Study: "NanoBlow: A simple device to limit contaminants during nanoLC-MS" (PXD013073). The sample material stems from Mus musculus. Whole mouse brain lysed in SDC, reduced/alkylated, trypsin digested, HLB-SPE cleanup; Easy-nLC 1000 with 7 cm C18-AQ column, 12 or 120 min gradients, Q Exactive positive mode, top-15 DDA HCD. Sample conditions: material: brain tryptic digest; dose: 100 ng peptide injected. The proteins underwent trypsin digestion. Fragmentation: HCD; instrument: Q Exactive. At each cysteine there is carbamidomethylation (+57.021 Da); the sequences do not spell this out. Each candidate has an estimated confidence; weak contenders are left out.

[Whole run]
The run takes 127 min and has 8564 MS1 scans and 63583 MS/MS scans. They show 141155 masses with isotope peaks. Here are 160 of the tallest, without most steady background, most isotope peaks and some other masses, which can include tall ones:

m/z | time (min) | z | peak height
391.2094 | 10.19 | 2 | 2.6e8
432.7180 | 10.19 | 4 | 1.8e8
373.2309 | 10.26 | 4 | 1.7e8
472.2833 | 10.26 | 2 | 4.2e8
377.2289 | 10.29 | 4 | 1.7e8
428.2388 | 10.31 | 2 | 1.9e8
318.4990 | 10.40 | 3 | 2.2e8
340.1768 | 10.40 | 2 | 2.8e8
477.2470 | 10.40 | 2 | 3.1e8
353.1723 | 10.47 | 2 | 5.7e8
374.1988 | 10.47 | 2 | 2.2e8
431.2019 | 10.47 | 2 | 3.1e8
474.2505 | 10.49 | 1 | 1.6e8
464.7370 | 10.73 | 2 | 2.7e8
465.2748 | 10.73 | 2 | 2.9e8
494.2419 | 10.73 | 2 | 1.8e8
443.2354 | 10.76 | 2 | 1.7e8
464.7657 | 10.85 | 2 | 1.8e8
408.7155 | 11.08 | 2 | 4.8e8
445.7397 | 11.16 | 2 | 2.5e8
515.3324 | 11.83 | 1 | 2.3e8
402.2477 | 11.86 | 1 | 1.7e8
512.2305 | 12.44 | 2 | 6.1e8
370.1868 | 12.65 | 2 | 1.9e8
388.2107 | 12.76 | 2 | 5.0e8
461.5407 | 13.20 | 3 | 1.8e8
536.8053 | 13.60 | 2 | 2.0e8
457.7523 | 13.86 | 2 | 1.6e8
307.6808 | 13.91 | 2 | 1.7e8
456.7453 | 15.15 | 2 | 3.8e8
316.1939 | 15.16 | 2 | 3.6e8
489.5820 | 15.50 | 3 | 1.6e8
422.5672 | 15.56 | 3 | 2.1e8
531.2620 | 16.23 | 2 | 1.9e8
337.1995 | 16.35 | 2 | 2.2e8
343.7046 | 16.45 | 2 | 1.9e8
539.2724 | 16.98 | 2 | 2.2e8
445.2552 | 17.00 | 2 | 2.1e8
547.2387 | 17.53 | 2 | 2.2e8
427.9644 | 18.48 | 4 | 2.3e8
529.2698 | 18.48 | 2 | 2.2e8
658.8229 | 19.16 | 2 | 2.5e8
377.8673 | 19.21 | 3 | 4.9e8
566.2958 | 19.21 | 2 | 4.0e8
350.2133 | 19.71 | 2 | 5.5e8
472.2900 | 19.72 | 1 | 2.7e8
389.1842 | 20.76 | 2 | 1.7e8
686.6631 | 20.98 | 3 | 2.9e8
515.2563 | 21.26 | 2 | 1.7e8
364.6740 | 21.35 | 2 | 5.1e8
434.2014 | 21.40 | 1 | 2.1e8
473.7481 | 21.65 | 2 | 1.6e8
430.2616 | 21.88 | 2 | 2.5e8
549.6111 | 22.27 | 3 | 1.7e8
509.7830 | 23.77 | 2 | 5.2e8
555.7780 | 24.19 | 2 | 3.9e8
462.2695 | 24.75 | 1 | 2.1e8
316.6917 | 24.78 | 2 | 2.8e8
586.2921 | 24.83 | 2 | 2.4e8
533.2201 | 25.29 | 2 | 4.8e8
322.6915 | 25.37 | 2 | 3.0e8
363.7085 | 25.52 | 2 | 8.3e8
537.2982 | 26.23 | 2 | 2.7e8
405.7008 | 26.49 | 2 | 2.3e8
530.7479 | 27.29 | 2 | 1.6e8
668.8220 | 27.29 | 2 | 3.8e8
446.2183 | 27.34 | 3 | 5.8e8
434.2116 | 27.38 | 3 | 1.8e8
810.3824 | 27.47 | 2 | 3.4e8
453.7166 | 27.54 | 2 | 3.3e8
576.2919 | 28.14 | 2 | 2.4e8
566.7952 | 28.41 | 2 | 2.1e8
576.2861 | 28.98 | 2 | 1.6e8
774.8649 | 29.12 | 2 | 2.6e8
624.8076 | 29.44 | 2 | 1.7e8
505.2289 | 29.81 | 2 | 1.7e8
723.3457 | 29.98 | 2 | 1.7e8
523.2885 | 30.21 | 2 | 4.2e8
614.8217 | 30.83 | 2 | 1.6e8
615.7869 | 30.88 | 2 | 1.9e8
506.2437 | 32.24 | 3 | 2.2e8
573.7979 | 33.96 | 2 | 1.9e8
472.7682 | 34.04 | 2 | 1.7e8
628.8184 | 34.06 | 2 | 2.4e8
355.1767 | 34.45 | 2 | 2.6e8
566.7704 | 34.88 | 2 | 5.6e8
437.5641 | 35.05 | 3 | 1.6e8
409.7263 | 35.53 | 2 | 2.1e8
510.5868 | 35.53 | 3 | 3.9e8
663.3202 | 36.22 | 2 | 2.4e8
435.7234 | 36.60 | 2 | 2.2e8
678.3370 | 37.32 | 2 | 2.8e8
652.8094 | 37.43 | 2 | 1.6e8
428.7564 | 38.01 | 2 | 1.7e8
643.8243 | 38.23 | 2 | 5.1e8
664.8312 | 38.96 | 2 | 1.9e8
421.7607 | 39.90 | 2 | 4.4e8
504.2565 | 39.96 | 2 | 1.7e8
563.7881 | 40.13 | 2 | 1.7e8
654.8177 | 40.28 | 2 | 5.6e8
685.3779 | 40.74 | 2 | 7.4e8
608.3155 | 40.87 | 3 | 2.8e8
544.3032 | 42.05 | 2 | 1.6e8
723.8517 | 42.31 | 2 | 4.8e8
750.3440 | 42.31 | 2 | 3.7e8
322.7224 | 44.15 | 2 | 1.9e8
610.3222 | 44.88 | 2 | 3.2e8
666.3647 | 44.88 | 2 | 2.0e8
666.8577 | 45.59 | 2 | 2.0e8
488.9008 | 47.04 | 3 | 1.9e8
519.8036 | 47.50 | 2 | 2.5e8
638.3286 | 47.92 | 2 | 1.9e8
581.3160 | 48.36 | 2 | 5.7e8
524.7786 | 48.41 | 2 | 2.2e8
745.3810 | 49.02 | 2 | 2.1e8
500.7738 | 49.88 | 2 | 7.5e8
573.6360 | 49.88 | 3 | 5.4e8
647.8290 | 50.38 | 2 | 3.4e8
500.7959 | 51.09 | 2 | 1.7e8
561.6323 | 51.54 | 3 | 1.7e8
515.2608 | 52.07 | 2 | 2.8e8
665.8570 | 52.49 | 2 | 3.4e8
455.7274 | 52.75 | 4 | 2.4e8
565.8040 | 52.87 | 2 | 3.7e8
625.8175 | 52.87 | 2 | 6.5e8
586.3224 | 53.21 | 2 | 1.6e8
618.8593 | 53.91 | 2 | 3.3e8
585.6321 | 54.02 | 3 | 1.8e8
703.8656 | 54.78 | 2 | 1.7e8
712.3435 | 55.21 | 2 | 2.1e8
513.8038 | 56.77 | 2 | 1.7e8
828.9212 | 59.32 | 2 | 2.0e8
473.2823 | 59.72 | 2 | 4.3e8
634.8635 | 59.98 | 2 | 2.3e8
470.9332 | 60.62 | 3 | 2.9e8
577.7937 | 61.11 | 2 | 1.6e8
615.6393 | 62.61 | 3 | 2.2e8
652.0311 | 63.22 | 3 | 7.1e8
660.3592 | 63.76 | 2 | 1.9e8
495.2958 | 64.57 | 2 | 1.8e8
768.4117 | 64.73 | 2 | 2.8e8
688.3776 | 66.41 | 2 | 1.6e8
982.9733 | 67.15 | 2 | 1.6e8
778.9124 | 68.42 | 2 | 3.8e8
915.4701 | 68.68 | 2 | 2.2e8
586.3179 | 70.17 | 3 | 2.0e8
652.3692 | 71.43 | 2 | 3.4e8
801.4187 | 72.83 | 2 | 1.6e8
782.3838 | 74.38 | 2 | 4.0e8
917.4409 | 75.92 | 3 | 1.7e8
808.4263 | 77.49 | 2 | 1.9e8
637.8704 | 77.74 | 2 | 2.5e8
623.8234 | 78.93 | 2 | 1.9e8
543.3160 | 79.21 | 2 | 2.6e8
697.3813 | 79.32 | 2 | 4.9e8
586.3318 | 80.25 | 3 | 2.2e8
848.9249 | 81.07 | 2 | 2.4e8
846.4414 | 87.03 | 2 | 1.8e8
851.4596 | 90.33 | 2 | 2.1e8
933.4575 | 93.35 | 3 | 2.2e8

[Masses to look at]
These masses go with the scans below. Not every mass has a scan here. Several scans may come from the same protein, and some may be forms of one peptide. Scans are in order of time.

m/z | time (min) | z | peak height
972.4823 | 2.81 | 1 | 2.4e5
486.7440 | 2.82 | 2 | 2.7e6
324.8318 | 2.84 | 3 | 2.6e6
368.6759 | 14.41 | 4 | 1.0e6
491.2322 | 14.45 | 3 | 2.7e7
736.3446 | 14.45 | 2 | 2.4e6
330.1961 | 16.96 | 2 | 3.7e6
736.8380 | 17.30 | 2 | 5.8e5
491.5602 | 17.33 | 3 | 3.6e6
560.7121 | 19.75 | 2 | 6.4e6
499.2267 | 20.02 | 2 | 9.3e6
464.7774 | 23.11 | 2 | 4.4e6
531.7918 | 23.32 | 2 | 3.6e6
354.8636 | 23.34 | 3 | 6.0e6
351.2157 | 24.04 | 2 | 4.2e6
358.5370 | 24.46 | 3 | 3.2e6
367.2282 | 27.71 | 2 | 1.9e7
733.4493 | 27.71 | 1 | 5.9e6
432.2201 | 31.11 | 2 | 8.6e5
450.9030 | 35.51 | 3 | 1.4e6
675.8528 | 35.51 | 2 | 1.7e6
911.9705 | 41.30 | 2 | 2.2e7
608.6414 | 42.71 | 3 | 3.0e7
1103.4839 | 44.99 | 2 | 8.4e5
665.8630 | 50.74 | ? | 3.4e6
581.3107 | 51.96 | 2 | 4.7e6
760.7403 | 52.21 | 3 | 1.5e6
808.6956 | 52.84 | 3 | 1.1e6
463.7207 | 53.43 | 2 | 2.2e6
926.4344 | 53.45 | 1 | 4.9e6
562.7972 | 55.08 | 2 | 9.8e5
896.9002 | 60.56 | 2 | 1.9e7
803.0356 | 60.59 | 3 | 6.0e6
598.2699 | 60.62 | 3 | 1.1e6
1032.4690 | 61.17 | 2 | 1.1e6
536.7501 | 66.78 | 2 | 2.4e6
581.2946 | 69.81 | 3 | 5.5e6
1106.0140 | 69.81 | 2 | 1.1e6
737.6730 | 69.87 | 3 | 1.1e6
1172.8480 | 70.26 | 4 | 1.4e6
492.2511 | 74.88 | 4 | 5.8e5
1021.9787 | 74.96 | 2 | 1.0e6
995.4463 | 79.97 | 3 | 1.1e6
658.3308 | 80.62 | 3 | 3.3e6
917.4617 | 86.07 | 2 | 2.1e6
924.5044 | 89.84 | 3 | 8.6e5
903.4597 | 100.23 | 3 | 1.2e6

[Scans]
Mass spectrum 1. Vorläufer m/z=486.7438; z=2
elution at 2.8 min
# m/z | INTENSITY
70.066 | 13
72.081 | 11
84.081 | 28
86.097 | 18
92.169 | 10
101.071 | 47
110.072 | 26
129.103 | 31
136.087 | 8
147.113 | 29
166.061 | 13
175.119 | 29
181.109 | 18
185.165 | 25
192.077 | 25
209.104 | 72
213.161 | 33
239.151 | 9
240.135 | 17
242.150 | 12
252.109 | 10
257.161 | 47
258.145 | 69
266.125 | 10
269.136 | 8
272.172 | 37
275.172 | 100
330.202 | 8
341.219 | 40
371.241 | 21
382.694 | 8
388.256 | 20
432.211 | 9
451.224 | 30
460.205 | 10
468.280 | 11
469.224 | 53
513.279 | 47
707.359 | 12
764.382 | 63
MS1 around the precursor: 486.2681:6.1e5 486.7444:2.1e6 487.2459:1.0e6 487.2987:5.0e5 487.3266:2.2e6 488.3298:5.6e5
ID: AHGGHPGSPR, probability 99%
Peak assignments: b2 (209.104), y8 (764.382), y5 (513.279), y2 (272.172), y9++ (451.224), y1 (175.119), Imm-H (110.072), a2 (181.109), Imm-P (70.066), y7 (707.359), b5 (460.205), b3 (266.125), int HGG (252.109), a5 (432.211), y8++ (382.694)

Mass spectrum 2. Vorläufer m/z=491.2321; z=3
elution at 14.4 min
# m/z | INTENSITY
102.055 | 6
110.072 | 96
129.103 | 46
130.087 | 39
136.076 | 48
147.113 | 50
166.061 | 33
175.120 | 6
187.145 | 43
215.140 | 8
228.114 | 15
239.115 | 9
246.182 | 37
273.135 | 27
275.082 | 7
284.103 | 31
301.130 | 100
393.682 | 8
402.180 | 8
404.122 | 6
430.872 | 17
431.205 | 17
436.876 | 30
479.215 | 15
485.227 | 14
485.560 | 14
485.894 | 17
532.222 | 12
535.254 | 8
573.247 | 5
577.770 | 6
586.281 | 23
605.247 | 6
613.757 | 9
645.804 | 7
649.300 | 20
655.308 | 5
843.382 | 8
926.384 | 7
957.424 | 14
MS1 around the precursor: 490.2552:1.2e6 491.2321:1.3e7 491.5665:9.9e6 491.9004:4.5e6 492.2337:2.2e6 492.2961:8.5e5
ID: YHTINGHNCEVK, probability 99%
Peak assignments: b2 (301.130), Imm-H (110.072), y1 (147.113), Imm-Y (136.076), y1-H2O (129.103), int TI-CO (187.145), y1-NH3 (130.087), y2 (246.182), y11+++ (436.876), a2 (273.135), y10++ (586.281), y5 (649.300), parent-NH3+++ 13C (485.894), y8++ (479.215), y8 (957.424), parent-NH3+++ (485.560), parent-H2O+++ (485.227), int HT (239.115), b10++ (613.757), b3 (402.180), y4 (535.254), y7 (843.382), int TI (215.140), y6++ (393.682), y11-H2O++ (645.804), int NC (275.082), int NCE (404.122), y10-NH3++ (577.770), b10-NH3++ (605.247), Imm-E (102.055)

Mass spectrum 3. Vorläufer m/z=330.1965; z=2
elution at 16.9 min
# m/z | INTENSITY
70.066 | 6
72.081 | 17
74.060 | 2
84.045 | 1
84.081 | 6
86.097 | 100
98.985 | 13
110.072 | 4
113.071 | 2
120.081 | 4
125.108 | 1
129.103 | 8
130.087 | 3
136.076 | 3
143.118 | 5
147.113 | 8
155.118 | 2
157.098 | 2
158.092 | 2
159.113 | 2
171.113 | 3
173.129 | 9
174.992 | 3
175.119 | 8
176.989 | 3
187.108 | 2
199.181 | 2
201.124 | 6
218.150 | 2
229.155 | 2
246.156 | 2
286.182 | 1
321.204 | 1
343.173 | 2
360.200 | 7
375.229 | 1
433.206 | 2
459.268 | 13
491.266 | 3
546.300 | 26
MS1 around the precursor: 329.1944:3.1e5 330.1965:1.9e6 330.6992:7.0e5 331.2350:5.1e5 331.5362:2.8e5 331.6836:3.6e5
ID: GVASGLR, probability 30%; else LSLGGGR, probability 5%
Peak assignments (first sequence): Imm-L/I (86.097), Imm-V (72.081), a2 (129.103), y1 (175.119), int VA-CO (143.118), int VA (171.113), b2 (157.098), y1-NH3 (158.092)

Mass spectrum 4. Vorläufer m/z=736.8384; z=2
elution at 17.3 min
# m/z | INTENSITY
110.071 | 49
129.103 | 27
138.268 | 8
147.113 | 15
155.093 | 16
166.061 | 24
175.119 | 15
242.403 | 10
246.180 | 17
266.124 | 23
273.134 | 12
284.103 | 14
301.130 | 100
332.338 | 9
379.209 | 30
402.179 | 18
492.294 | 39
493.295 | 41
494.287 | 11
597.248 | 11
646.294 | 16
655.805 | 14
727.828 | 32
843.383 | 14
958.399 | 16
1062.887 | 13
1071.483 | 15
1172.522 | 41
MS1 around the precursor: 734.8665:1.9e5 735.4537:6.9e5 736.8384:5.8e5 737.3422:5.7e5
Compared with scan 2, this peptide measures about 0.99 Da heavier. The peaks in common include scan 2's b2, b3, y1, y2 and y7. Moved by the same mass: scan 2's y8 to 958.399.
ID: YHTIN(deam)GHNCEVK, probability 98%
Peak assignments: b2 (301.130), Imm-H (110.071), y10 (1172.522), parent-H2O++ (727.828), y1-H2O (129.103), b3 (402.179), y2 (246.180), y11-H2O++ (646.294), y8 (958.399), y1 (147.113), y9 (1071.483), y7 (843.383), a2 (273.134)

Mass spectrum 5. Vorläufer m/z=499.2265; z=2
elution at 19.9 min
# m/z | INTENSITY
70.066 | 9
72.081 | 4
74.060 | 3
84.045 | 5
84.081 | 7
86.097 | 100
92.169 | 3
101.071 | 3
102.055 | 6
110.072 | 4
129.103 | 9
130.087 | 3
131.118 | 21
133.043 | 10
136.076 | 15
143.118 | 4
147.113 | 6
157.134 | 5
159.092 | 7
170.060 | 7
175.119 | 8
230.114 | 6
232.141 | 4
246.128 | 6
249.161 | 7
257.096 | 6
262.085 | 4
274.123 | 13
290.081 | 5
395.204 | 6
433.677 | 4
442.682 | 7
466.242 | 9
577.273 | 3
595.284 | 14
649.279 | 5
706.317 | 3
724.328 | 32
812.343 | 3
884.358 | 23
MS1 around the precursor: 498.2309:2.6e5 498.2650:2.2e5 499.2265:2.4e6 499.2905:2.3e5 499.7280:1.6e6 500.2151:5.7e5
ID: ICEEAYGR, probability 99%
Peak assignments: Imm-L/I (86.097), y6 (724.328), y7 (884.358), Imm-Y (136.076), y5 (595.284), b2 (274.123), Imm-C(cam) (133.043), y4 (466.242), y1 (175.119), y7++ (442.682), Imm-E (102.055), a2 (246.128), y3 (395.204), int CE (290.081), Imm-E-H2O (84.045), y7-H2O++ (433.677), int CE-CO (262.085), y2 (232.141), y5-H2O (577.273), y6-H2O (706.317)

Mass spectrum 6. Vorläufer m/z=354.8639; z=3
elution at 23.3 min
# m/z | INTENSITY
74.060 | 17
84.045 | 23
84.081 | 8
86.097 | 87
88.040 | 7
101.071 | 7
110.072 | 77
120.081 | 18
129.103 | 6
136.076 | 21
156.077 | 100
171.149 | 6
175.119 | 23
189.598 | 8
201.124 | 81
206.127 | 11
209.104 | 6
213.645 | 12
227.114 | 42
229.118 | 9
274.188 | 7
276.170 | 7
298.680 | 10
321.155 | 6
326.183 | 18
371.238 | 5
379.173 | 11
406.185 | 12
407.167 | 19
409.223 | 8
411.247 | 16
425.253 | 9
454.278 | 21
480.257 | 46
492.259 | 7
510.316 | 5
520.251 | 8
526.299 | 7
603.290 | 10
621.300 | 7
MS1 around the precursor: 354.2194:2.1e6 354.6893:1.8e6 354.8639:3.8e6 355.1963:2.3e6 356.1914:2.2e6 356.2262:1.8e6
ID: QGTHITVVAH, probability 99%
Peak assignments: y1 (156.077), Imm-L/I (86.097), int TV (201.124), Imm-H (110.072), y2 (227.114), Imm-Q-NH3 (84.045), b4-NH3 (407.167), y3 (326.183), Imm-T (74.060), b4-H2O (406.185), y4 (425.253), b5-NH3 (520.251), int GTHI (409.223), a1 (101.071), y5 (526.299), b6-NH3 (621.300), y2-H2O (209.104)

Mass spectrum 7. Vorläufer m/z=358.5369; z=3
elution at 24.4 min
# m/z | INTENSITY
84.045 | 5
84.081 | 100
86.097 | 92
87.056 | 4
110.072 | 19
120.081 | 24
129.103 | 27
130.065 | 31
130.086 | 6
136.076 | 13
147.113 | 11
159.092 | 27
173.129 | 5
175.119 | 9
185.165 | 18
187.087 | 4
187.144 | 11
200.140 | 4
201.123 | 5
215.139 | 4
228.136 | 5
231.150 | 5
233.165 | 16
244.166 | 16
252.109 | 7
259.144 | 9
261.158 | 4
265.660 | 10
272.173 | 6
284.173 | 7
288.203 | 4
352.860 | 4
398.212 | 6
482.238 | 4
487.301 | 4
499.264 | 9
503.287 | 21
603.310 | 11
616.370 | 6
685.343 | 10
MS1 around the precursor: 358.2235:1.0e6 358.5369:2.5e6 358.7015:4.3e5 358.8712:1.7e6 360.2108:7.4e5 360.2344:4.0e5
ID: KFIWTNHK, probability 99%
Peak assignments: Imm-K-NH3 (84.081), Imm-L/I (86.097), y1-H2O (129.103), Imm-W (159.092), Imm-F (120.081), Imm-H (110.072), y1 (147.113), y5 (685.343), y4 (499.264), b2-NH3 (259.144), y2 (284.173), y1-NH3 (130.086), y3 (398.212), Imm-N (87.056), y4-NH3 (482.238), parent-NH3+++ (352.860)

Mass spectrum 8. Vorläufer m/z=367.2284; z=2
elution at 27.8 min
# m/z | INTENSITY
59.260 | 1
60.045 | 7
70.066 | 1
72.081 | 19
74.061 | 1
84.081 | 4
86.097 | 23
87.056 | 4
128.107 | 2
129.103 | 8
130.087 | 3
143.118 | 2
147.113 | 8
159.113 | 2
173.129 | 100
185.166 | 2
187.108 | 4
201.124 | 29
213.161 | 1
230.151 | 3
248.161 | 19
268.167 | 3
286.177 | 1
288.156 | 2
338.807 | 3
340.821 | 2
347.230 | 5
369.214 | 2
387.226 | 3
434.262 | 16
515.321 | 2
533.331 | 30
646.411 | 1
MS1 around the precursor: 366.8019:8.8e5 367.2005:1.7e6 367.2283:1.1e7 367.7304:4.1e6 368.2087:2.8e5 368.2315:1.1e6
ID: SLVSVTK, probability 99%
Peak assignments: a2 (173.129), y5 (533.331), b2 (201.124), Imm-L/I (86.097), Imm-V (72.081), y2 (248.161), y4 (434.262), y1 (147.113), y1-H2O (129.103), a1 (60.045), y3 (347.230), Imm-K-NH3 (84.081), int VS (187.108), y2-H2O (230.151), int VSV-H2O (268.167), y1-NH3 (130.087), b4 (387.226), int LV-CO (185.166), y5-H2O (515.321), int VS-CO (159.113), int SVT (288.156), b4-H2O (369.214), Imm-T (74.061), int VSV (286.177), y6 (646.411), int LV (213.161)

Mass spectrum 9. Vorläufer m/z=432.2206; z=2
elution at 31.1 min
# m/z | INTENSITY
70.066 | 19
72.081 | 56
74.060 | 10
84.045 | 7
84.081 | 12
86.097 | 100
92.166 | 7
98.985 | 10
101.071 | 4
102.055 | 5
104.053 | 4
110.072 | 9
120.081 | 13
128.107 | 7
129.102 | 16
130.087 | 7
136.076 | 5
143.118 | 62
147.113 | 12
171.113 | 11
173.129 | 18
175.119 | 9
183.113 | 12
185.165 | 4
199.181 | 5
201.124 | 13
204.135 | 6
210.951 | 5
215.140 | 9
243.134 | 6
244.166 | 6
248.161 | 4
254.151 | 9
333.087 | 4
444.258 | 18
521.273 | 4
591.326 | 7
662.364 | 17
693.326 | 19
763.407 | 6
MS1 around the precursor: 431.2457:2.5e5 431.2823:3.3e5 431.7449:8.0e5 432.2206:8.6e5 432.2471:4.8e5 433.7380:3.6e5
ID: GLGDCLTK, probability 60%
Peak assignments: Imm-L/I (86.097), a2 (143.118), y6 (693.326), y1-H2O (129.102), Imm-K-NH3 (84.081), y1 (147.113), b2 (171.113), Imm-T (74.060), y1-NH3 (130.087), y2 (248.161), int GDC (333.087), y4 (521.273)

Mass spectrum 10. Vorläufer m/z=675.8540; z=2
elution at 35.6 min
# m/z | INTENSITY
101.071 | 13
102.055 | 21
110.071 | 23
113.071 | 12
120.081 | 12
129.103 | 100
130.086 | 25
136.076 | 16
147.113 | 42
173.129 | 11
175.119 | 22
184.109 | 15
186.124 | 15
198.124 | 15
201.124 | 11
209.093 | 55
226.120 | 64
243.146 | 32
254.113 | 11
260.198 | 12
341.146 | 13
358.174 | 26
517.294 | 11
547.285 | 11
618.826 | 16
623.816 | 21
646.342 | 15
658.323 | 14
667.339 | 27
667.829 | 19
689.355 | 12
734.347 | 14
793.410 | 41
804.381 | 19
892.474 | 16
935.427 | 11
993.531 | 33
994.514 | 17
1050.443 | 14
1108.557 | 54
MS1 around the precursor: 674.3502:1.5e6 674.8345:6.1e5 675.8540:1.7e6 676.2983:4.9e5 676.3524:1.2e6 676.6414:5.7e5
ID: NKDTVFEEQIK, probability 99%
Peak assignments: y1-H2O (129.103), b2-NH3 (226.120), y9 (1108.557), y1 (147.113), y6 (793.410), y8 (993.531), b2 (243.146), parent-NH3++ (667.339), b3 (358.174), y1-NH3 (130.086), Imm-E (102.055), y7 (892.474), y10++ (618.826), y5 (646.342), b3-NH3 (341.146), Imm-Q (101.071), y2 (260.198), Imm-F (120.081), int TV-CO (173.129), y4 (517.294), int TV (201.124)

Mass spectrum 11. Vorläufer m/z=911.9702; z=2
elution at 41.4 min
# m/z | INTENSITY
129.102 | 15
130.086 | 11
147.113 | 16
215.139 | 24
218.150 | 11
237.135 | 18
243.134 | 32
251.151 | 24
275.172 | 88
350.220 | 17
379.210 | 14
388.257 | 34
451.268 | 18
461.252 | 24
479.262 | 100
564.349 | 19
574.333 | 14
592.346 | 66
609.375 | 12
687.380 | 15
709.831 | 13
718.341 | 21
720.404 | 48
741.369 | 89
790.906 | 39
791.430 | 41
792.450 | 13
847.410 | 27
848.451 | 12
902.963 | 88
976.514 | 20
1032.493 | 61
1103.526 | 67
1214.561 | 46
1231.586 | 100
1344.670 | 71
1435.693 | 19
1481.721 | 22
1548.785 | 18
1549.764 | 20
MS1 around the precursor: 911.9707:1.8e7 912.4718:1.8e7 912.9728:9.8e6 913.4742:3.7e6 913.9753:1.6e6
ID: EIVHIQAGQCGNQIGAK, probability 50%; else EIVHLQAGQCGNQIGAK, probability 50%
Peak assignments (first sequence): y12 (1231.586), b4 (479.262), y14++ (741.369), y3 (275.172), parent-H2O++ (902.963), y13 (1344.670), y11 (1103.526), b5 (592.346), y10 (1032.493), b6 (720.404), y12-NH3 (1214.561), y15++ (790.906), y4 (388.257), b2 (243.134), y8 (847.410), int HI (251.151), a2 (215.139), b4-H2O (461.252), y14 (1481.721), b13++ (718.341), b9 (976.514), a5 (564.349), a4 (451.268), int VH (237.135), int IVH (350.220), y1 (147.113), y7 (687.380), y1-H2O (129.102), b5-H2O (574.333), int HIQ (379.210), b13-NH3++ (709.831), y2 (218.150), y1-NH3 (130.086)

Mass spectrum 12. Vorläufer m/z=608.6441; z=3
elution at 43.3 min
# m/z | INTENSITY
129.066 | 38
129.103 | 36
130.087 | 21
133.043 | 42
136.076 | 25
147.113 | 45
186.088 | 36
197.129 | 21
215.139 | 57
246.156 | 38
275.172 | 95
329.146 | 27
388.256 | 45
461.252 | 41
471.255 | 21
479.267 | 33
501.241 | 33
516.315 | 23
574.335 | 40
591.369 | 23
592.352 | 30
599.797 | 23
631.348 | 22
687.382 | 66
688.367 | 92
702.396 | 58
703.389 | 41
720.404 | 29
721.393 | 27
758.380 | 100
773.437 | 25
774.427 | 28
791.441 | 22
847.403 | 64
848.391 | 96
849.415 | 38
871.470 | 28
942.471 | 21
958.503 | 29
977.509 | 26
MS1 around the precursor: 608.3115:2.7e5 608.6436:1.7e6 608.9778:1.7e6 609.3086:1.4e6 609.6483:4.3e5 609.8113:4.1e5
ID: EIVHIQAGQCGN(deam)QIGAK, probability 70%; else EIVHIQAGQ(deam)CGNQIGAK, probability 10%; else EIVHLQAGQ(deam)CGNQIGAK, probability 10%
Peak assignments (first sequence): y8 (848.391), y3 (275.172), y7 (688.367), b6-H2O (702.396), a2 (215.139), y1 (147.113), y4 (388.256), Imm-C(cam) (133.043), b6-NH3 (703.389), b4-H2O (461.252), b5-H2O (574.335), int AG (129.066), int GQ (186.088), y1-H2O (129.103), b4 (479.267), b5 (592.352), b9-H2O (958.503), b6 (720.404), b7-NH3 (774.427), b7-H2O (773.437), y5 (516.315), y6 (631.348), b7 (791.441), y1-NH3 (130.087)

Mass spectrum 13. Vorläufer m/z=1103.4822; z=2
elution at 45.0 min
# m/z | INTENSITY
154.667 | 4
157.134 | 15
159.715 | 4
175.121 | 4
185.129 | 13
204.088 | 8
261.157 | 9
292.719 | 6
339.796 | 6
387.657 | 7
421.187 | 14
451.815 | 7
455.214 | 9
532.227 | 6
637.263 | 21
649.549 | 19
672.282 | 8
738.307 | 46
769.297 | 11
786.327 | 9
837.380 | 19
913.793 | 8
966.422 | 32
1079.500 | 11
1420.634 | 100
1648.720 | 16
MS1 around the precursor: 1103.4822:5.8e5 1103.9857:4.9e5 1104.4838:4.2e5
ID: AIEDEGGNPDEIEVTSECNK, probability 99%
Peak assignments: y12 (1420.634), y6 (738.307), y8 (966.422), y5 (637.263), y7 (837.380), y15 (1648.720), a2 (157.134), y3 (421.187), b2 (185.129), b8-NH3 (769.297), y9 (1079.500), int PDEI (455.214), y2 (261.157), b8 (786.327), b7 (672.282)

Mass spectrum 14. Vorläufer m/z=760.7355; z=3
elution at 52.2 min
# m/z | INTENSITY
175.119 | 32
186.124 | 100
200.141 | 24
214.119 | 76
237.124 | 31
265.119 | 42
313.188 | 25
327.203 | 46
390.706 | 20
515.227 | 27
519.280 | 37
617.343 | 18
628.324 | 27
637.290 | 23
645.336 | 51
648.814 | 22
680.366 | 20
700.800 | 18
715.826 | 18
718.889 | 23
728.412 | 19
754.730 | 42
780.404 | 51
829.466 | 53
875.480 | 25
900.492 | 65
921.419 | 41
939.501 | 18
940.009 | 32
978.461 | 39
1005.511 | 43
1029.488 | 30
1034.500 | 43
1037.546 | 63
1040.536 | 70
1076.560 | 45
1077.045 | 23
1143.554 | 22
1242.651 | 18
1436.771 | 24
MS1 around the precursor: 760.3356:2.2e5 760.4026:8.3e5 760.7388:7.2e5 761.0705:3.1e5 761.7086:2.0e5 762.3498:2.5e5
ID: KAAMEALQSQALHATSQQPLR picked at isotope +1, probability 45%; else KAAMEALQ(deam)SQALHATSQQPLR, probability 40%
Peak assignments (first sequence): y19++ (1040.536), y8 (900.492), y9 (1037.546), y7 (829.466), parent-NH3+++ (754.730), y9++ (519.280), y1 (175.119), y17++ 13C (940.009), int ALQ (313.188), y13 (1436.771), b2 (200.141), y13++ (718.889), y6 (728.412), y17++ (939.501), b12 (1242.651)

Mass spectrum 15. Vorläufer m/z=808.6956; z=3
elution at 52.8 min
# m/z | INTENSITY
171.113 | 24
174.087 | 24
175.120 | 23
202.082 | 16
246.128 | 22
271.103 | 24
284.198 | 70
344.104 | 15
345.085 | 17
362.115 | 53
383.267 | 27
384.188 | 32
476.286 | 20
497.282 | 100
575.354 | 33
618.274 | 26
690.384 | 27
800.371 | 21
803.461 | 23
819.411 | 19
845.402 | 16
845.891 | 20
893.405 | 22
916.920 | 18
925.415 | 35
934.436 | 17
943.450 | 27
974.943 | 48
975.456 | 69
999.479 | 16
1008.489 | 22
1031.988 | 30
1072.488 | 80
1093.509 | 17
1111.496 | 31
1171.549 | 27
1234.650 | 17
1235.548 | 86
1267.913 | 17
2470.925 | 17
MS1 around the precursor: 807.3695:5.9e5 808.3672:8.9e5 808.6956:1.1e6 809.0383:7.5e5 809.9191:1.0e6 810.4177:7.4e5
ID: NSCIVCNM(ox)GHSNTEIDVTSLR picked at isotope +1, probability 60%
Peak assignments: b3 (362.115), y17++ (974.943), y16++ (925.415), y5 (575.354), y19++ (1111.496), y6 (690.384), a2 (174.087), y7 (803.461), y1 (175.120), y4 (476.286), y11 (1234.650), b3-NH3 (345.085), y15++ (845.402), b2 (202.082), b3-H2O (344.104)

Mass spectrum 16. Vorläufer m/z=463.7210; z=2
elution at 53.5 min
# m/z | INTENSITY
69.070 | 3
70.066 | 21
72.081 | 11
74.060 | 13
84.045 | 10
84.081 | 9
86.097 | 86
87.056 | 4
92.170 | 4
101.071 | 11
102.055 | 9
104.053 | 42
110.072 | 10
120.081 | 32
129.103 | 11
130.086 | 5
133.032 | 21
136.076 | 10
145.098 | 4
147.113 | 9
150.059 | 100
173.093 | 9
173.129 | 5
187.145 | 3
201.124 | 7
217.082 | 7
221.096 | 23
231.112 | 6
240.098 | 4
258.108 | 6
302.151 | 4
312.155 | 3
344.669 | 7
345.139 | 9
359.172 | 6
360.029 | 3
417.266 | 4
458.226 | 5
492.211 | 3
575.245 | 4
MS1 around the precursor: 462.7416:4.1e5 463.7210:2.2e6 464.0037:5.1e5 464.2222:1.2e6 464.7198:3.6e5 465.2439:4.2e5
ID: ISEQFTAM, probability 95%
Peak assignments: y1 (150.059), Imm-L/I (86.097), Imm-M (104.053), Imm-F (120.081), y2 (221.096), Imm-T (74.060), Imm-Q (101.071), Imm-E-H2O (84.045), int SEQ (345.139), Imm-E (102.055), int TA (173.093), b2 (201.124), int SE (217.082), int EQ (258.108), b4 (458.226), a2 (173.129), int TA-CO (145.098), int EQ-H2O (240.098), b3-H2O (312.155), int SEQF (492.211)

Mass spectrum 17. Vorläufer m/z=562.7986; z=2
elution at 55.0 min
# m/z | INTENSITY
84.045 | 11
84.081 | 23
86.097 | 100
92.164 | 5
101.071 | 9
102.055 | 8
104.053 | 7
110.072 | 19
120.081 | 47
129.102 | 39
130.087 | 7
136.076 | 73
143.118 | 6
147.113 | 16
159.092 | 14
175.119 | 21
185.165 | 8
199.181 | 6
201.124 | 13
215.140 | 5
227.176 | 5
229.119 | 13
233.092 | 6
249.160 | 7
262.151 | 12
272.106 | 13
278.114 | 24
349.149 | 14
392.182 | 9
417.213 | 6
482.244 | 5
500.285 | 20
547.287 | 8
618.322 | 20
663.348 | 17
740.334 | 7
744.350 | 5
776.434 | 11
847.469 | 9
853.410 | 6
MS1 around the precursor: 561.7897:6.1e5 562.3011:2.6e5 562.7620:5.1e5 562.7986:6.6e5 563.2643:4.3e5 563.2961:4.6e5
ID: YNALYPLDR, probability 99%
Peak assignments: Imm-L/I (86.097), Imm-Y (136.076), b2 (278.114), y1 (175.119), y4 (500.285), y5 (663.348), b3 (349.149), int LD (229.119), int LD-CO (201.124), y6 (776.434), y7 (847.469)

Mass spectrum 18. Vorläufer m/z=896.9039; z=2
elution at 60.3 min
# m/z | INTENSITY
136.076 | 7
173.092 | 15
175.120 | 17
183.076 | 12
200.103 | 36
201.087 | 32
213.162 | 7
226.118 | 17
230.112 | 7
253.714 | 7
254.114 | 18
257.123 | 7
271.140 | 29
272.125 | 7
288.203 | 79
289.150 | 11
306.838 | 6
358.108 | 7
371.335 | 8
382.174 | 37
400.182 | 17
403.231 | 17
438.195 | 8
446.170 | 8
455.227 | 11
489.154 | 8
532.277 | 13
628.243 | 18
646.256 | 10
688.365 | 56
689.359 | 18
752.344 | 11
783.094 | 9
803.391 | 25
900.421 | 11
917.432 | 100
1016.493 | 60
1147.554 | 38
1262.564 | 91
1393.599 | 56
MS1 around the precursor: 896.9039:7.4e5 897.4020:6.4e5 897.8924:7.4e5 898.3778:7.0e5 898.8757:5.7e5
ID: EAAQMDMVNDGVEDLR, probability 99%
Peak assignments: y8 (917.432), y11 (1262.564), y2 (288.203), y9 (1016.493), y6 (688.365), y12 (1393.599), y10 (1147.554), b4-H2O (382.174), int AQ (200.103), b2 (201.087), int AAQ (271.140), y7 (803.391), b3-H2O (254.114), b6-H2O (628.243), y1 (175.120), y3 (403.231), b4 (400.182), a2 (173.092), y4 (532.277), b2-H2O (183.076), y13-H2O++ (752.344), y8-NH3 (900.421), b6 (646.256), int AQMD (446.170), b3 (272.125)

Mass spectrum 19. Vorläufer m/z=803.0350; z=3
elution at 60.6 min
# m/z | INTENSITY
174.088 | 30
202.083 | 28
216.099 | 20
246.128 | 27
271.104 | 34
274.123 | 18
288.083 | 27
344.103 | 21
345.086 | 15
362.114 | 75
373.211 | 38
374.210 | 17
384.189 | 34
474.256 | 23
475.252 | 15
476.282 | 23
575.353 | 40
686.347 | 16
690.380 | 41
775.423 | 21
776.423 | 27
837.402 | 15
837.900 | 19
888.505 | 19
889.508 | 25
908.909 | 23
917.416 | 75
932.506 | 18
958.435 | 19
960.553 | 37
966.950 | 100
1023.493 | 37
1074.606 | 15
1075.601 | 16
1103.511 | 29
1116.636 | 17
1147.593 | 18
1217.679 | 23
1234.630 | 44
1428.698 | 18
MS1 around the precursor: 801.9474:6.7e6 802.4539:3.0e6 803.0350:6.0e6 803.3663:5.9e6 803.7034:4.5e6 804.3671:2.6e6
ID: NSCIVCNMGHSNTEIDVTSLR, probability 99%
Peak assignments: y17++ (966.950), b3 (362.114), y16++ (917.416), y11 (1234.630), y6 (690.380), y5 (575.353), y18++ (1023.493), a2 (174.088), y19++ (1103.511), b2 (202.083), int CI-CO (246.128), y16-NH3++ (908.909), y4 (476.282), b3-H2O (344.103), int NT (216.099), y15++ 13C (837.900), y17-NH3++ (958.435), y8 (932.506), y10 (1147.593), int CI (274.123), y12++ (686.347), y15++ (837.402), b3-NH3 (345.086)
Probably co-isolated: GISQTNLITTVTPEK, charge 2, m/z 801.44; its peaks: y3 (373.211), y4 (474.256), y7 (775.423), y8 (888.505)

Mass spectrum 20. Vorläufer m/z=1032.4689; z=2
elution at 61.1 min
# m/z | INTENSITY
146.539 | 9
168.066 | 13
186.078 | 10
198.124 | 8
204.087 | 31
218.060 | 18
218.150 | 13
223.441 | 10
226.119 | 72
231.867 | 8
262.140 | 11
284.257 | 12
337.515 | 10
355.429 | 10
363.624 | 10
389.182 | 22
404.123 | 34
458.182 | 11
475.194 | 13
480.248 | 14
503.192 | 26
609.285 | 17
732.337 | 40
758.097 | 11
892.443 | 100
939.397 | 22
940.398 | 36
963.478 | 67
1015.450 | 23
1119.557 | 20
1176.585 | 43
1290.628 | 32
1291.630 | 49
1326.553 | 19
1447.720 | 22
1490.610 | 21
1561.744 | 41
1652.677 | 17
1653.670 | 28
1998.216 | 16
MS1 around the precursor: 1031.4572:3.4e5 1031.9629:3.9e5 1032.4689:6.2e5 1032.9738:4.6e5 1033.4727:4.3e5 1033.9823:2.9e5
ID: GCGEVNGVN(deam)GGVAPSVEAFDK, probability 85%; else GCGEVN(deam)GVNGGVAPSVEAFDK, probability 10%
Peak assignments (first sequence): y8 (892.443), y9 (963.478), y13 (1291.630), y12 (1176.585), y16 (1561.744), b4 (404.123), b5 (503.192), y15 (1447.720), y11 (1119.557), b2 (218.060), y5 (609.285), y4 (480.248), a5 (475.194), y2 (262.140)

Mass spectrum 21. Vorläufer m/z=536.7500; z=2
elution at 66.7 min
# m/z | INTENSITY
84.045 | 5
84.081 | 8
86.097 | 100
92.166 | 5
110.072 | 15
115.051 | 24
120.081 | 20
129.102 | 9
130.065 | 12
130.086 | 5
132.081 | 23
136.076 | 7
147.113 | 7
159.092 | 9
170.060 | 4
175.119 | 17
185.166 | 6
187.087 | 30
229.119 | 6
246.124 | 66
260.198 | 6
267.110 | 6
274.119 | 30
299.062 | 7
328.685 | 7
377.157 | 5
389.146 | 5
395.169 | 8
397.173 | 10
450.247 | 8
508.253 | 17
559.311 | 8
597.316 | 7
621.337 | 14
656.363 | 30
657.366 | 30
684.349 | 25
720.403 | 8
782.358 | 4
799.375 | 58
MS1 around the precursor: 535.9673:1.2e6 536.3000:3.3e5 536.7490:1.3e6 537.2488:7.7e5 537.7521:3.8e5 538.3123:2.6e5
ID: SWDSFFQR, probability 99%
Peak assignments: a2 (246.124), y6 (799.375), b2 (274.119), y5 (684.349), Imm-F (120.081), y1 (175.119), Imm-W (159.092), y3 (450.247), y4 (597.316), Imm-Q-NH3 (84.045), b3 (389.146)
Probably co-isolated: HEQILVLDPPSDLK, charge 3, m/z 535.30; its peaks: y1 (147.113), y2 (260.198), b2 (267.110), b3 (395.169), b4 (508.253), y5 (559.311), b5 (621.337), y6 (656.363), b6 (720.403)

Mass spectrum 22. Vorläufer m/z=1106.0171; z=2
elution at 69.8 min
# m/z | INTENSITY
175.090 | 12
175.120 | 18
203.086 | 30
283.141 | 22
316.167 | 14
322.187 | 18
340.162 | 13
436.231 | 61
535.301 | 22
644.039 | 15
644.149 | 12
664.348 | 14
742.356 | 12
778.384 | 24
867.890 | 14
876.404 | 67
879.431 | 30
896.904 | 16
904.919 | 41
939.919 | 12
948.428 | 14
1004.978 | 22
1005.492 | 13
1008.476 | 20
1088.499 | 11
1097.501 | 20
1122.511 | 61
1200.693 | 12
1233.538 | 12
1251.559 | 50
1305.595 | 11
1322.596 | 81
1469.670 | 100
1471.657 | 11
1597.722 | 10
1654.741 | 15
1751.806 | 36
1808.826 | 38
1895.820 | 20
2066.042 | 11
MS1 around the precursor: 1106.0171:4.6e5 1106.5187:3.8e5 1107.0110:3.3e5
ID: AMLSGPGQFAENETNEVNFR, probability 99%
Peak assignments: y12 (1469.670), y11 (1322.596), y15++ (876.404), y9 (1122.511), y3 (436.231), y10 (1251.559), y16++ (904.919), y16 (1808.826), y15 (1751.806), y7 (879.431), b2 (203.086), y6 (778.384), int PGQ (283.141), y18++ (1004.978), y4 (535.301), parent-NH3++ (1097.501), y8 (1008.476), y2 (322.187), y1 (175.120), y14 (1654.741), y17++ (948.428), y5 (664.348), b3 (316.167), y15-NH3++ (867.890), int GPGQ (340.162), b8 (742.356), y17-NH3++ (939.919), y10-H2O (1233.538), a2 (175.090), y13 (1597.722)

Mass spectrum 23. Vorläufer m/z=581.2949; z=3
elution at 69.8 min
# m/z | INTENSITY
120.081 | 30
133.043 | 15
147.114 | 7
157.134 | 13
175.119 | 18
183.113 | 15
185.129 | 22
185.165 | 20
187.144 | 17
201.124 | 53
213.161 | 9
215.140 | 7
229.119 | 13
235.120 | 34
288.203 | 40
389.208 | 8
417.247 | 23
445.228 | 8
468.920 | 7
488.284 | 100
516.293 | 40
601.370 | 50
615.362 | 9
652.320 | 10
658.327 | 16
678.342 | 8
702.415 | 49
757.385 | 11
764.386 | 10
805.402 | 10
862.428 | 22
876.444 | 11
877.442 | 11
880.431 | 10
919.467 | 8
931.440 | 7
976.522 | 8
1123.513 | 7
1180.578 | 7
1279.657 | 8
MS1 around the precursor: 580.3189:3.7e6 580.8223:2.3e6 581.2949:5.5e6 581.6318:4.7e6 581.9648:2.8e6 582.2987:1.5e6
ID: EVPHVGGFGCTLAELR, probability 99%
Peak assignments: y4 (488.284), a2 (201.124), y5 (601.370), y6 (702.415), y2 (288.203), int PH (235.120), Imm-F (120.081), y3 (417.247), int LA (185.129), y1 (175.119), int TL-CO (187.144), b7-H2O (658.327), Imm-C(cam) (133.043), int LA-CO (157.134), b2 (229.119), y14++ (757.385), b9 (880.431), b8-H2O (805.402), y8 (919.467), y12 (1279.657), int TL (215.140), b11-H2O (1123.513), y11 (1180.578)

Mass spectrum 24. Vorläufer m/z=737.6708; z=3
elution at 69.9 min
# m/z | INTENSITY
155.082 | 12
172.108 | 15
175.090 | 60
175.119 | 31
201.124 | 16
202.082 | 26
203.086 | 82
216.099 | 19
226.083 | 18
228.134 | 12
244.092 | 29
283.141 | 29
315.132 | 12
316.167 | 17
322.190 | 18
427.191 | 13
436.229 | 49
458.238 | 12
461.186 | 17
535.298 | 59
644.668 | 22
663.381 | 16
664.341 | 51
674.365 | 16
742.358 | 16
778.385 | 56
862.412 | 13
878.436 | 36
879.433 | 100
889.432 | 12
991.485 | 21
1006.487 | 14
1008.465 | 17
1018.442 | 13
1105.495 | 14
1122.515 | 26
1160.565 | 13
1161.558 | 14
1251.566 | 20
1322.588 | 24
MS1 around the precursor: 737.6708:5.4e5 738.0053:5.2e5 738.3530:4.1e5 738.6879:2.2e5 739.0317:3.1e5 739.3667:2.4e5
Same neutral mass as scan 22, in a different charge state and at about the same time. The peaks in common include scan 22's y4, y5, y6, y7, y8, y9, y10 and y11.
ID: AMLSGPGQFAENETNEVNFR, probability 90%
Peak assignments: y7 (879.433), b2 (203.086), a2 (175.090), y4 (535.298), y6 (778.385), y5 (664.341), y3 (436.229), y1 (175.119), int PGQ (283.141), int EN (244.092), y9 (1122.515), y11 (1322.588), y10 (1251.566), int TN (216.099), int EN-H2O (226.083), y2 (322.190), y8 (1008.465), b3 (316.167), b8 (742.358), int LS (201.124), y9-NH3 (1105.495), y7-NH3 (862.412), int AEN (315.132), int GP (155.082), b9 (889.432)

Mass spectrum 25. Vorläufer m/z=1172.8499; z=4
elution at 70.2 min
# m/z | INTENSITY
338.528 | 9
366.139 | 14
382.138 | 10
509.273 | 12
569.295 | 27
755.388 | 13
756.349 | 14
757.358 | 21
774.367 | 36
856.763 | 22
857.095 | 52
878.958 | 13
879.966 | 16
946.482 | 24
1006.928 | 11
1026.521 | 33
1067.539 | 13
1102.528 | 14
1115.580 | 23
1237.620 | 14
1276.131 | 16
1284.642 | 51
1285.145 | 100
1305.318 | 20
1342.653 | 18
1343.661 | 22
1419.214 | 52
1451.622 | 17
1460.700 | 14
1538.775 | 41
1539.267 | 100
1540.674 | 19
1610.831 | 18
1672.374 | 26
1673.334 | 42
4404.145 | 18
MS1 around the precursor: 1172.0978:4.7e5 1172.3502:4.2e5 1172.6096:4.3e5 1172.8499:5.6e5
ID: unknown

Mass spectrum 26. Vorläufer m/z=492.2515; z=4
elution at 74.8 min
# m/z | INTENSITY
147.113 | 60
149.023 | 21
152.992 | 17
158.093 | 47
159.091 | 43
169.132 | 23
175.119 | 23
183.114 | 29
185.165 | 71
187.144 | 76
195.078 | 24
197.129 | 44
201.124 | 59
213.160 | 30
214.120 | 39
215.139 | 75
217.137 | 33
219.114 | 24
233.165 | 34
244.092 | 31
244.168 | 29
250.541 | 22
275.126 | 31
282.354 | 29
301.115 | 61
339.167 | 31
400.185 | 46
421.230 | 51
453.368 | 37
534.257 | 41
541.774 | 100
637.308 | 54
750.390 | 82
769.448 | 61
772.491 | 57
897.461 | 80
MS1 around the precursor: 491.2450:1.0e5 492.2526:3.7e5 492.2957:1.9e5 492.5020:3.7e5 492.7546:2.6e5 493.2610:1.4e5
ID: VNEGLEEINAFLTDHHK, probability 99%
Peak assignments: y9++ (541.774), y6 (750.390), y7 (897.461), int NEG (301.115), y1 (147.113), y5 (637.308), y3 (421.230), b4 (400.185), b2 (214.120)

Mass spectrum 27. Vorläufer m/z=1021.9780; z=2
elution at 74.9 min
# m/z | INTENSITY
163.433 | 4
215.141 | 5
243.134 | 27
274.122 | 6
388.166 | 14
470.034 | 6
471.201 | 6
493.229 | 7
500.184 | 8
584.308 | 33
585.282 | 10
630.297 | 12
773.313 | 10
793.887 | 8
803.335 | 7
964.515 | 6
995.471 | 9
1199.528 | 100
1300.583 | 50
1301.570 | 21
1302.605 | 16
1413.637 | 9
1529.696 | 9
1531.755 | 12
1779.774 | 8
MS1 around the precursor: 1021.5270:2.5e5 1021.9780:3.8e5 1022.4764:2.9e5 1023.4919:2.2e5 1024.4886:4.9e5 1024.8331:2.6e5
ID: LEICNLTPDTLTCDSYK, probability 90%
Peak assignments: y10 (1199.528), y11 (1300.583), b2 (243.134), int ICN (388.166), b5 (630.297), y6 (773.313), y12 (1413.637), int IC (274.122), a2 (215.141)

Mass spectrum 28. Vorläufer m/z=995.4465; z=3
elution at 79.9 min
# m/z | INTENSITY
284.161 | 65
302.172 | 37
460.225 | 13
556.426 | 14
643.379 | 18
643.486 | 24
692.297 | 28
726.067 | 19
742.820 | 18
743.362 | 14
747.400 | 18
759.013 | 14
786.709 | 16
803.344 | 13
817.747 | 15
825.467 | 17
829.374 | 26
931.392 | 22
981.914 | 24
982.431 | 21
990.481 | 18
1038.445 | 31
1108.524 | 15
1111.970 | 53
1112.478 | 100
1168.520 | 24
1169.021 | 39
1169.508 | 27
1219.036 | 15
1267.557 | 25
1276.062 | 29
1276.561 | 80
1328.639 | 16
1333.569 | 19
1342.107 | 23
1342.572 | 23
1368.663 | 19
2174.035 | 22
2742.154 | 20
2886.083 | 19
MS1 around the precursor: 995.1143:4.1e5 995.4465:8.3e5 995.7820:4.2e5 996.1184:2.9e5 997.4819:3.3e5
ID: STLMN(deam)TLFNTTFETEEASHHEECVR, probability 35%
Peak assignments: y18++ 13C (1112.478), y21++ (1276.561), b3-H2O (284.161), y18++ (1111.970), y19++ 13C (1169.021), b3 (302.172), y17++ (1038.445), b22++ (1276.062), y5 (692.297), y6 (829.374), b22-NH3++ (1267.557), y19++ (1168.520), y22-NH3++ (1333.569), y20++ (1219.036)

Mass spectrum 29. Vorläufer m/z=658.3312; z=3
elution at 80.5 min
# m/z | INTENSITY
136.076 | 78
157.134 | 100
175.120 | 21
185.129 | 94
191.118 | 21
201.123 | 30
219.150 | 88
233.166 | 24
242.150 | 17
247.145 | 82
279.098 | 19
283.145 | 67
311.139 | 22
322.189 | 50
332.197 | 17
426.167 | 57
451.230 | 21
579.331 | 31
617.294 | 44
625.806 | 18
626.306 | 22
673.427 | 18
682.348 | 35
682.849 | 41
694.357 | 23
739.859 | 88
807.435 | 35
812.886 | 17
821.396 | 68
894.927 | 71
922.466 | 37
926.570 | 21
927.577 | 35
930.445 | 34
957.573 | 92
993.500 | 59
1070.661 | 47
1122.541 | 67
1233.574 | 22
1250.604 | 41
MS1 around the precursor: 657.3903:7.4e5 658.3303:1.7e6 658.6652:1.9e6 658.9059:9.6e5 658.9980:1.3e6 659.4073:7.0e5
ID: LAFYDLQEADLDKEFR, probability 99%
Peak assignments: a2 (157.134), b2 (185.129), y12++ (739.859), Imm-Y (136.076), y14++ (894.927), y13++ (821.396), int FY-CO (283.145), y9 (1122.541), y8 (993.500), int FYD (426.167), y2 (322.189), y10-NH3++ (617.294), y11++ 13C (682.849), y10 (1250.604), y7 (922.466), y6 (807.435), y11++ (682.348), y15++ (930.445), y4 (579.331), y5 (694.357), y10-NH3 (1233.574), y10++ 13C (626.306), int FY (311.139), y1 (175.120), y3 (451.230), int YD (279.098), y10++ (625.806), int LQ (242.150), b3 (332.197), y13-NH3++ (812.886)

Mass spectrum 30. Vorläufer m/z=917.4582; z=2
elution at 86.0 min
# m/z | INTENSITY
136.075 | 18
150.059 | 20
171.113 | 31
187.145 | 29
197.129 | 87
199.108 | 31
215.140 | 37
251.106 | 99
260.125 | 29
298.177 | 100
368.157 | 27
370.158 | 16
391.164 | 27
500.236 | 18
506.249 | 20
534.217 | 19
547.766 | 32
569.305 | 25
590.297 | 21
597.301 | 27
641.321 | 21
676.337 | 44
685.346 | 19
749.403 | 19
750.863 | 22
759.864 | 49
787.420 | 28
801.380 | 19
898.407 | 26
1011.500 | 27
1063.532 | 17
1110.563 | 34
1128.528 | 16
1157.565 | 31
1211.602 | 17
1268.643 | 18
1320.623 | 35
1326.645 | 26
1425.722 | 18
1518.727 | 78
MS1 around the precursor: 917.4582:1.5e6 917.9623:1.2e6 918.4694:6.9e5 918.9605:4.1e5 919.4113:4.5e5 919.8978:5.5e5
ID: LTTPTYGDLNHLVSATM, probability 99%
Peak assignments: b3-H2O (298.177), y2 (251.106), b2-H2O (197.129), y14 (1518.727), y14++ (759.864), b2 (215.140), y12 (1320.623), y11 (1157.565), int TP (199.108), int TP-CO (171.113), a2 (187.145), int SAT (260.125), y4-H2O (391.164), y14-H2O++ (750.863), y1 (150.059), y15-H2O++ (801.380), int PTYGD (534.217), Imm-Y (136.075), b13 (1425.722)

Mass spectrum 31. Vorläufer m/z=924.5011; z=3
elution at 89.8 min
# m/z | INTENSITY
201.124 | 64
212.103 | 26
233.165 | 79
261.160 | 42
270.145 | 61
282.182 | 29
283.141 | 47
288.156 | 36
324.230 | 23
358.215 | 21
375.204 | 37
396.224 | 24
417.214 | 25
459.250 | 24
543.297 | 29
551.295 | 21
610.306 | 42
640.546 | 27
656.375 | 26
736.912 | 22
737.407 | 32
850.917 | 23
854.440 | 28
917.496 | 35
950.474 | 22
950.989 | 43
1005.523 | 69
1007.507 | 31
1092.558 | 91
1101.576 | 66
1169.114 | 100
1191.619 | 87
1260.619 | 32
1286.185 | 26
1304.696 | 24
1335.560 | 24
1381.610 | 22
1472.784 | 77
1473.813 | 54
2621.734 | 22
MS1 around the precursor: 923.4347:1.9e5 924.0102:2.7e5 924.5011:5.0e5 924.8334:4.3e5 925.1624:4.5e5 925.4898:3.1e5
ID: SLSFPILNPALSQSSQPSPPLPGSHGR, probability 90%
Peak assignments: y23++ (1169.114), y11 (1101.576), b2 (201.124), b3-H2O (270.145), int NPA (283.141), y6 (610.306), b3 (288.156), y9 (917.496), y20++ (1007.507), int PAL (282.182), y25++ (1286.185), b4-H2O (417.214), int LNPA (396.224), y9++ (459.250), int PIL (324.230), y19++ (950.474), int FPI (358.215), y11++ (551.295)

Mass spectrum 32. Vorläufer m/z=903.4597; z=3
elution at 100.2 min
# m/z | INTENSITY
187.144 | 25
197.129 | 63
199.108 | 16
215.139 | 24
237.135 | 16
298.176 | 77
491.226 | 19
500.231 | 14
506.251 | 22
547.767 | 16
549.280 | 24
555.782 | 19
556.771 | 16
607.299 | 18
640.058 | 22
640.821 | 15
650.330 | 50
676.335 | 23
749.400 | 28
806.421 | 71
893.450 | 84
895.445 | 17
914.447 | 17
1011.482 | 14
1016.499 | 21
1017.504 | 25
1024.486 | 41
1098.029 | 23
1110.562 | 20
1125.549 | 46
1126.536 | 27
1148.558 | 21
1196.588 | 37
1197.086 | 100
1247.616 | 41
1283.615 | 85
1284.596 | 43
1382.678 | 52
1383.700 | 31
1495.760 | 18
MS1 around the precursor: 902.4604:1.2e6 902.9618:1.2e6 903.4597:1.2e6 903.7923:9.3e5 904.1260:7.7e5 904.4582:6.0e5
Against scan 30, this peptide measures about 874.46 Da heavier. Recurring here: that scan's b2. Shifted by that mass, divided by the ion's charge: scan 30's y2 to 1125.549 (y10 here), y14++ to 1197.086 (y22++ here).
ID: LTTPTYGDLNHLVSATMSGVTTCLR, probability 99%
Peak assignments: y22++ (1197.086), y12 (1283.615), y8 (893.450), b3-H2O (298.176), y7 (806.421), b2-H2O (197.129), y13 (1382.678), y5 (650.330), y10 (1125.549), y9 (1024.486), y23++ (1247.616), y11 (1196.588), y6 (749.400), a2 (187.144), y4 (549.280), b2 (215.139), y20++ (1098.029), y19++ (1016.499), y21++ (1148.558), y14 (1495.760), b11++ (607.299), int TP (199.108)

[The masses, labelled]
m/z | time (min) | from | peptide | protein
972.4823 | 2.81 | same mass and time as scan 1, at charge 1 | AHGGHPGSPR | Prrt2
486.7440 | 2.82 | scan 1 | AHGGHPGSPR | Prrt2
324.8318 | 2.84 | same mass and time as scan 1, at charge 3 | AHGGHPGSPR | Prrt2
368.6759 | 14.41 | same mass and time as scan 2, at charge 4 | YHTINGHNCEVK | Hnrnpa3
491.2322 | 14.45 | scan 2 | YHTINGHNCEVK | Hnrnpa3
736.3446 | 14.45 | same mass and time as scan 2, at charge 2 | YHTINGHNCEVK | Hnrnpa3
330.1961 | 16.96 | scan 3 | GVASGLR (only a guess) | Plcxd3, if the peptide is right
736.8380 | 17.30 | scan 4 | YHTIN(deam)GHNCEVK | Hnrnpa3
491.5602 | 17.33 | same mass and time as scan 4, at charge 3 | YHTIN(deam)GHNCEVK | Hnrnpa3
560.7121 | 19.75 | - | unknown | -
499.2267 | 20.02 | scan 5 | ICEEAYGR | Ogdhl
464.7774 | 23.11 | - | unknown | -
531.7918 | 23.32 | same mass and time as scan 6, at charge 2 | QGTHITVVAH | Pdhb
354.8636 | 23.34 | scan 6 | QGTHITVVAH | Pdhb
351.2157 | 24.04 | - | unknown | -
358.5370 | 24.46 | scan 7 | KFIWTNHK | Ndufa12
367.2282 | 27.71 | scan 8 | SLVSVTK | Hsp90ab1
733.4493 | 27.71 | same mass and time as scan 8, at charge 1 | SLVSVTK | Hsp90ab1
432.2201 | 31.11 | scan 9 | GLGDCLTK (uncertain) | Slc25a4, if the peptide is right
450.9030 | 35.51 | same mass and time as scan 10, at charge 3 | NKDTVFEEQIK | Myo5a
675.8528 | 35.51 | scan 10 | NKDTVFEEQIK | Myo5a
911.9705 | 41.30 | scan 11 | EIVHIQAGQCGNQIGAK (I or L uncertain) | Tubb4b (or a close relative)
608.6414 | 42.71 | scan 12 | EIVHIQAGQCGN(deam)QIGAK (site uncertain) | Tubb4b (or a close relative)
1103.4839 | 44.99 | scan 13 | AIEDEGGNPDEIEVTSECNK | Safb
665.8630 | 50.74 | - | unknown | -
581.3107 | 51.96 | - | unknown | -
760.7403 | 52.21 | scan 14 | KAAMEALQSQALHATSQQPLR picked at isotope +1 (uncertain) | Septin8
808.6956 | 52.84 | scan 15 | NSCIVCNM(ox)GHSNTEIDVTSLR picked at isotope +1 (uncertain) | Ahcyl1, if the peptide is right
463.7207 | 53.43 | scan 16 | ISEQFTAM | Tubb4b (or a close relative)
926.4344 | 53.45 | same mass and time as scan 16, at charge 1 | ISEQFTAM | Tubb4b (or a close relative)
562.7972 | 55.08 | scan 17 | YNALYPLDR | Exoc8
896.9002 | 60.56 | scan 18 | EAAQMDMVNDGVEDLR | Gstp1
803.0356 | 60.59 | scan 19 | NSCIVCNMGHSNTEIDVTSLR | Ahcyl1
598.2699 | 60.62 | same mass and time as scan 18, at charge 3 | EAAQMDMVNDGVEDLR | Gstp1
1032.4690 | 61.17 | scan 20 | GCGEVNGVN(deam)GGVAPSVEAFDK (site uncertain) | Cap2
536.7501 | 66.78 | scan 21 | SWDSFFQR | Ogdhl
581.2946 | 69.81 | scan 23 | EVPHVGGFGCTLAELR | Atp2b3
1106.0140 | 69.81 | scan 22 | AMLSGPGQFAENETNEVNFR | Eloc
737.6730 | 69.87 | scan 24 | AMLSGPGQFAENETNEVNFR | Eloc
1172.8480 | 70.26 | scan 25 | unknown | -
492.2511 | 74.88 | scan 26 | VNEGLEEINAFLTDHHK | Plcxd3
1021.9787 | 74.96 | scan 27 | LEICNLTPDTLTCDSYK | Capn2
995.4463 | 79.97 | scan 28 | STLMN(deam)TLFNTTFETEEASHHEECVR (only a guess) | Septin8, if the peptide is right
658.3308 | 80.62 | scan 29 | LAFYDLQEADLDKEFR | Ogdhl
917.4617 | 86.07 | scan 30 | LTTPTYGDLNHLVSATM | Tubb4b (or a close relative)
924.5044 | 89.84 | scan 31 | SLSFPILNPALSQSSQPSPPLPGSHGR | Rnf214
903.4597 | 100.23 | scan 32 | LTTPTYGDLNHLVSATMSGVTTCLR | Tubb4b (or a close relative)

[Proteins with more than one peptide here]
- Scans 5, 21 and 29: 3 peptides of 2-oxoglutarate dehydrogenase-like, mitochondrial (Ogdhl, B2RXT3). These scans cover residues 69-76, 159-174 and 552-559 of its 1010 residues.
- Scans 11, 12, 16, 30 and 32: 4 peptides of Tubulin beta-4B chain (Tubb4b, P68372). These scans cover residues 3-19, 217-241 and 381-388 of its 445 residues. Each could also come from a close relative.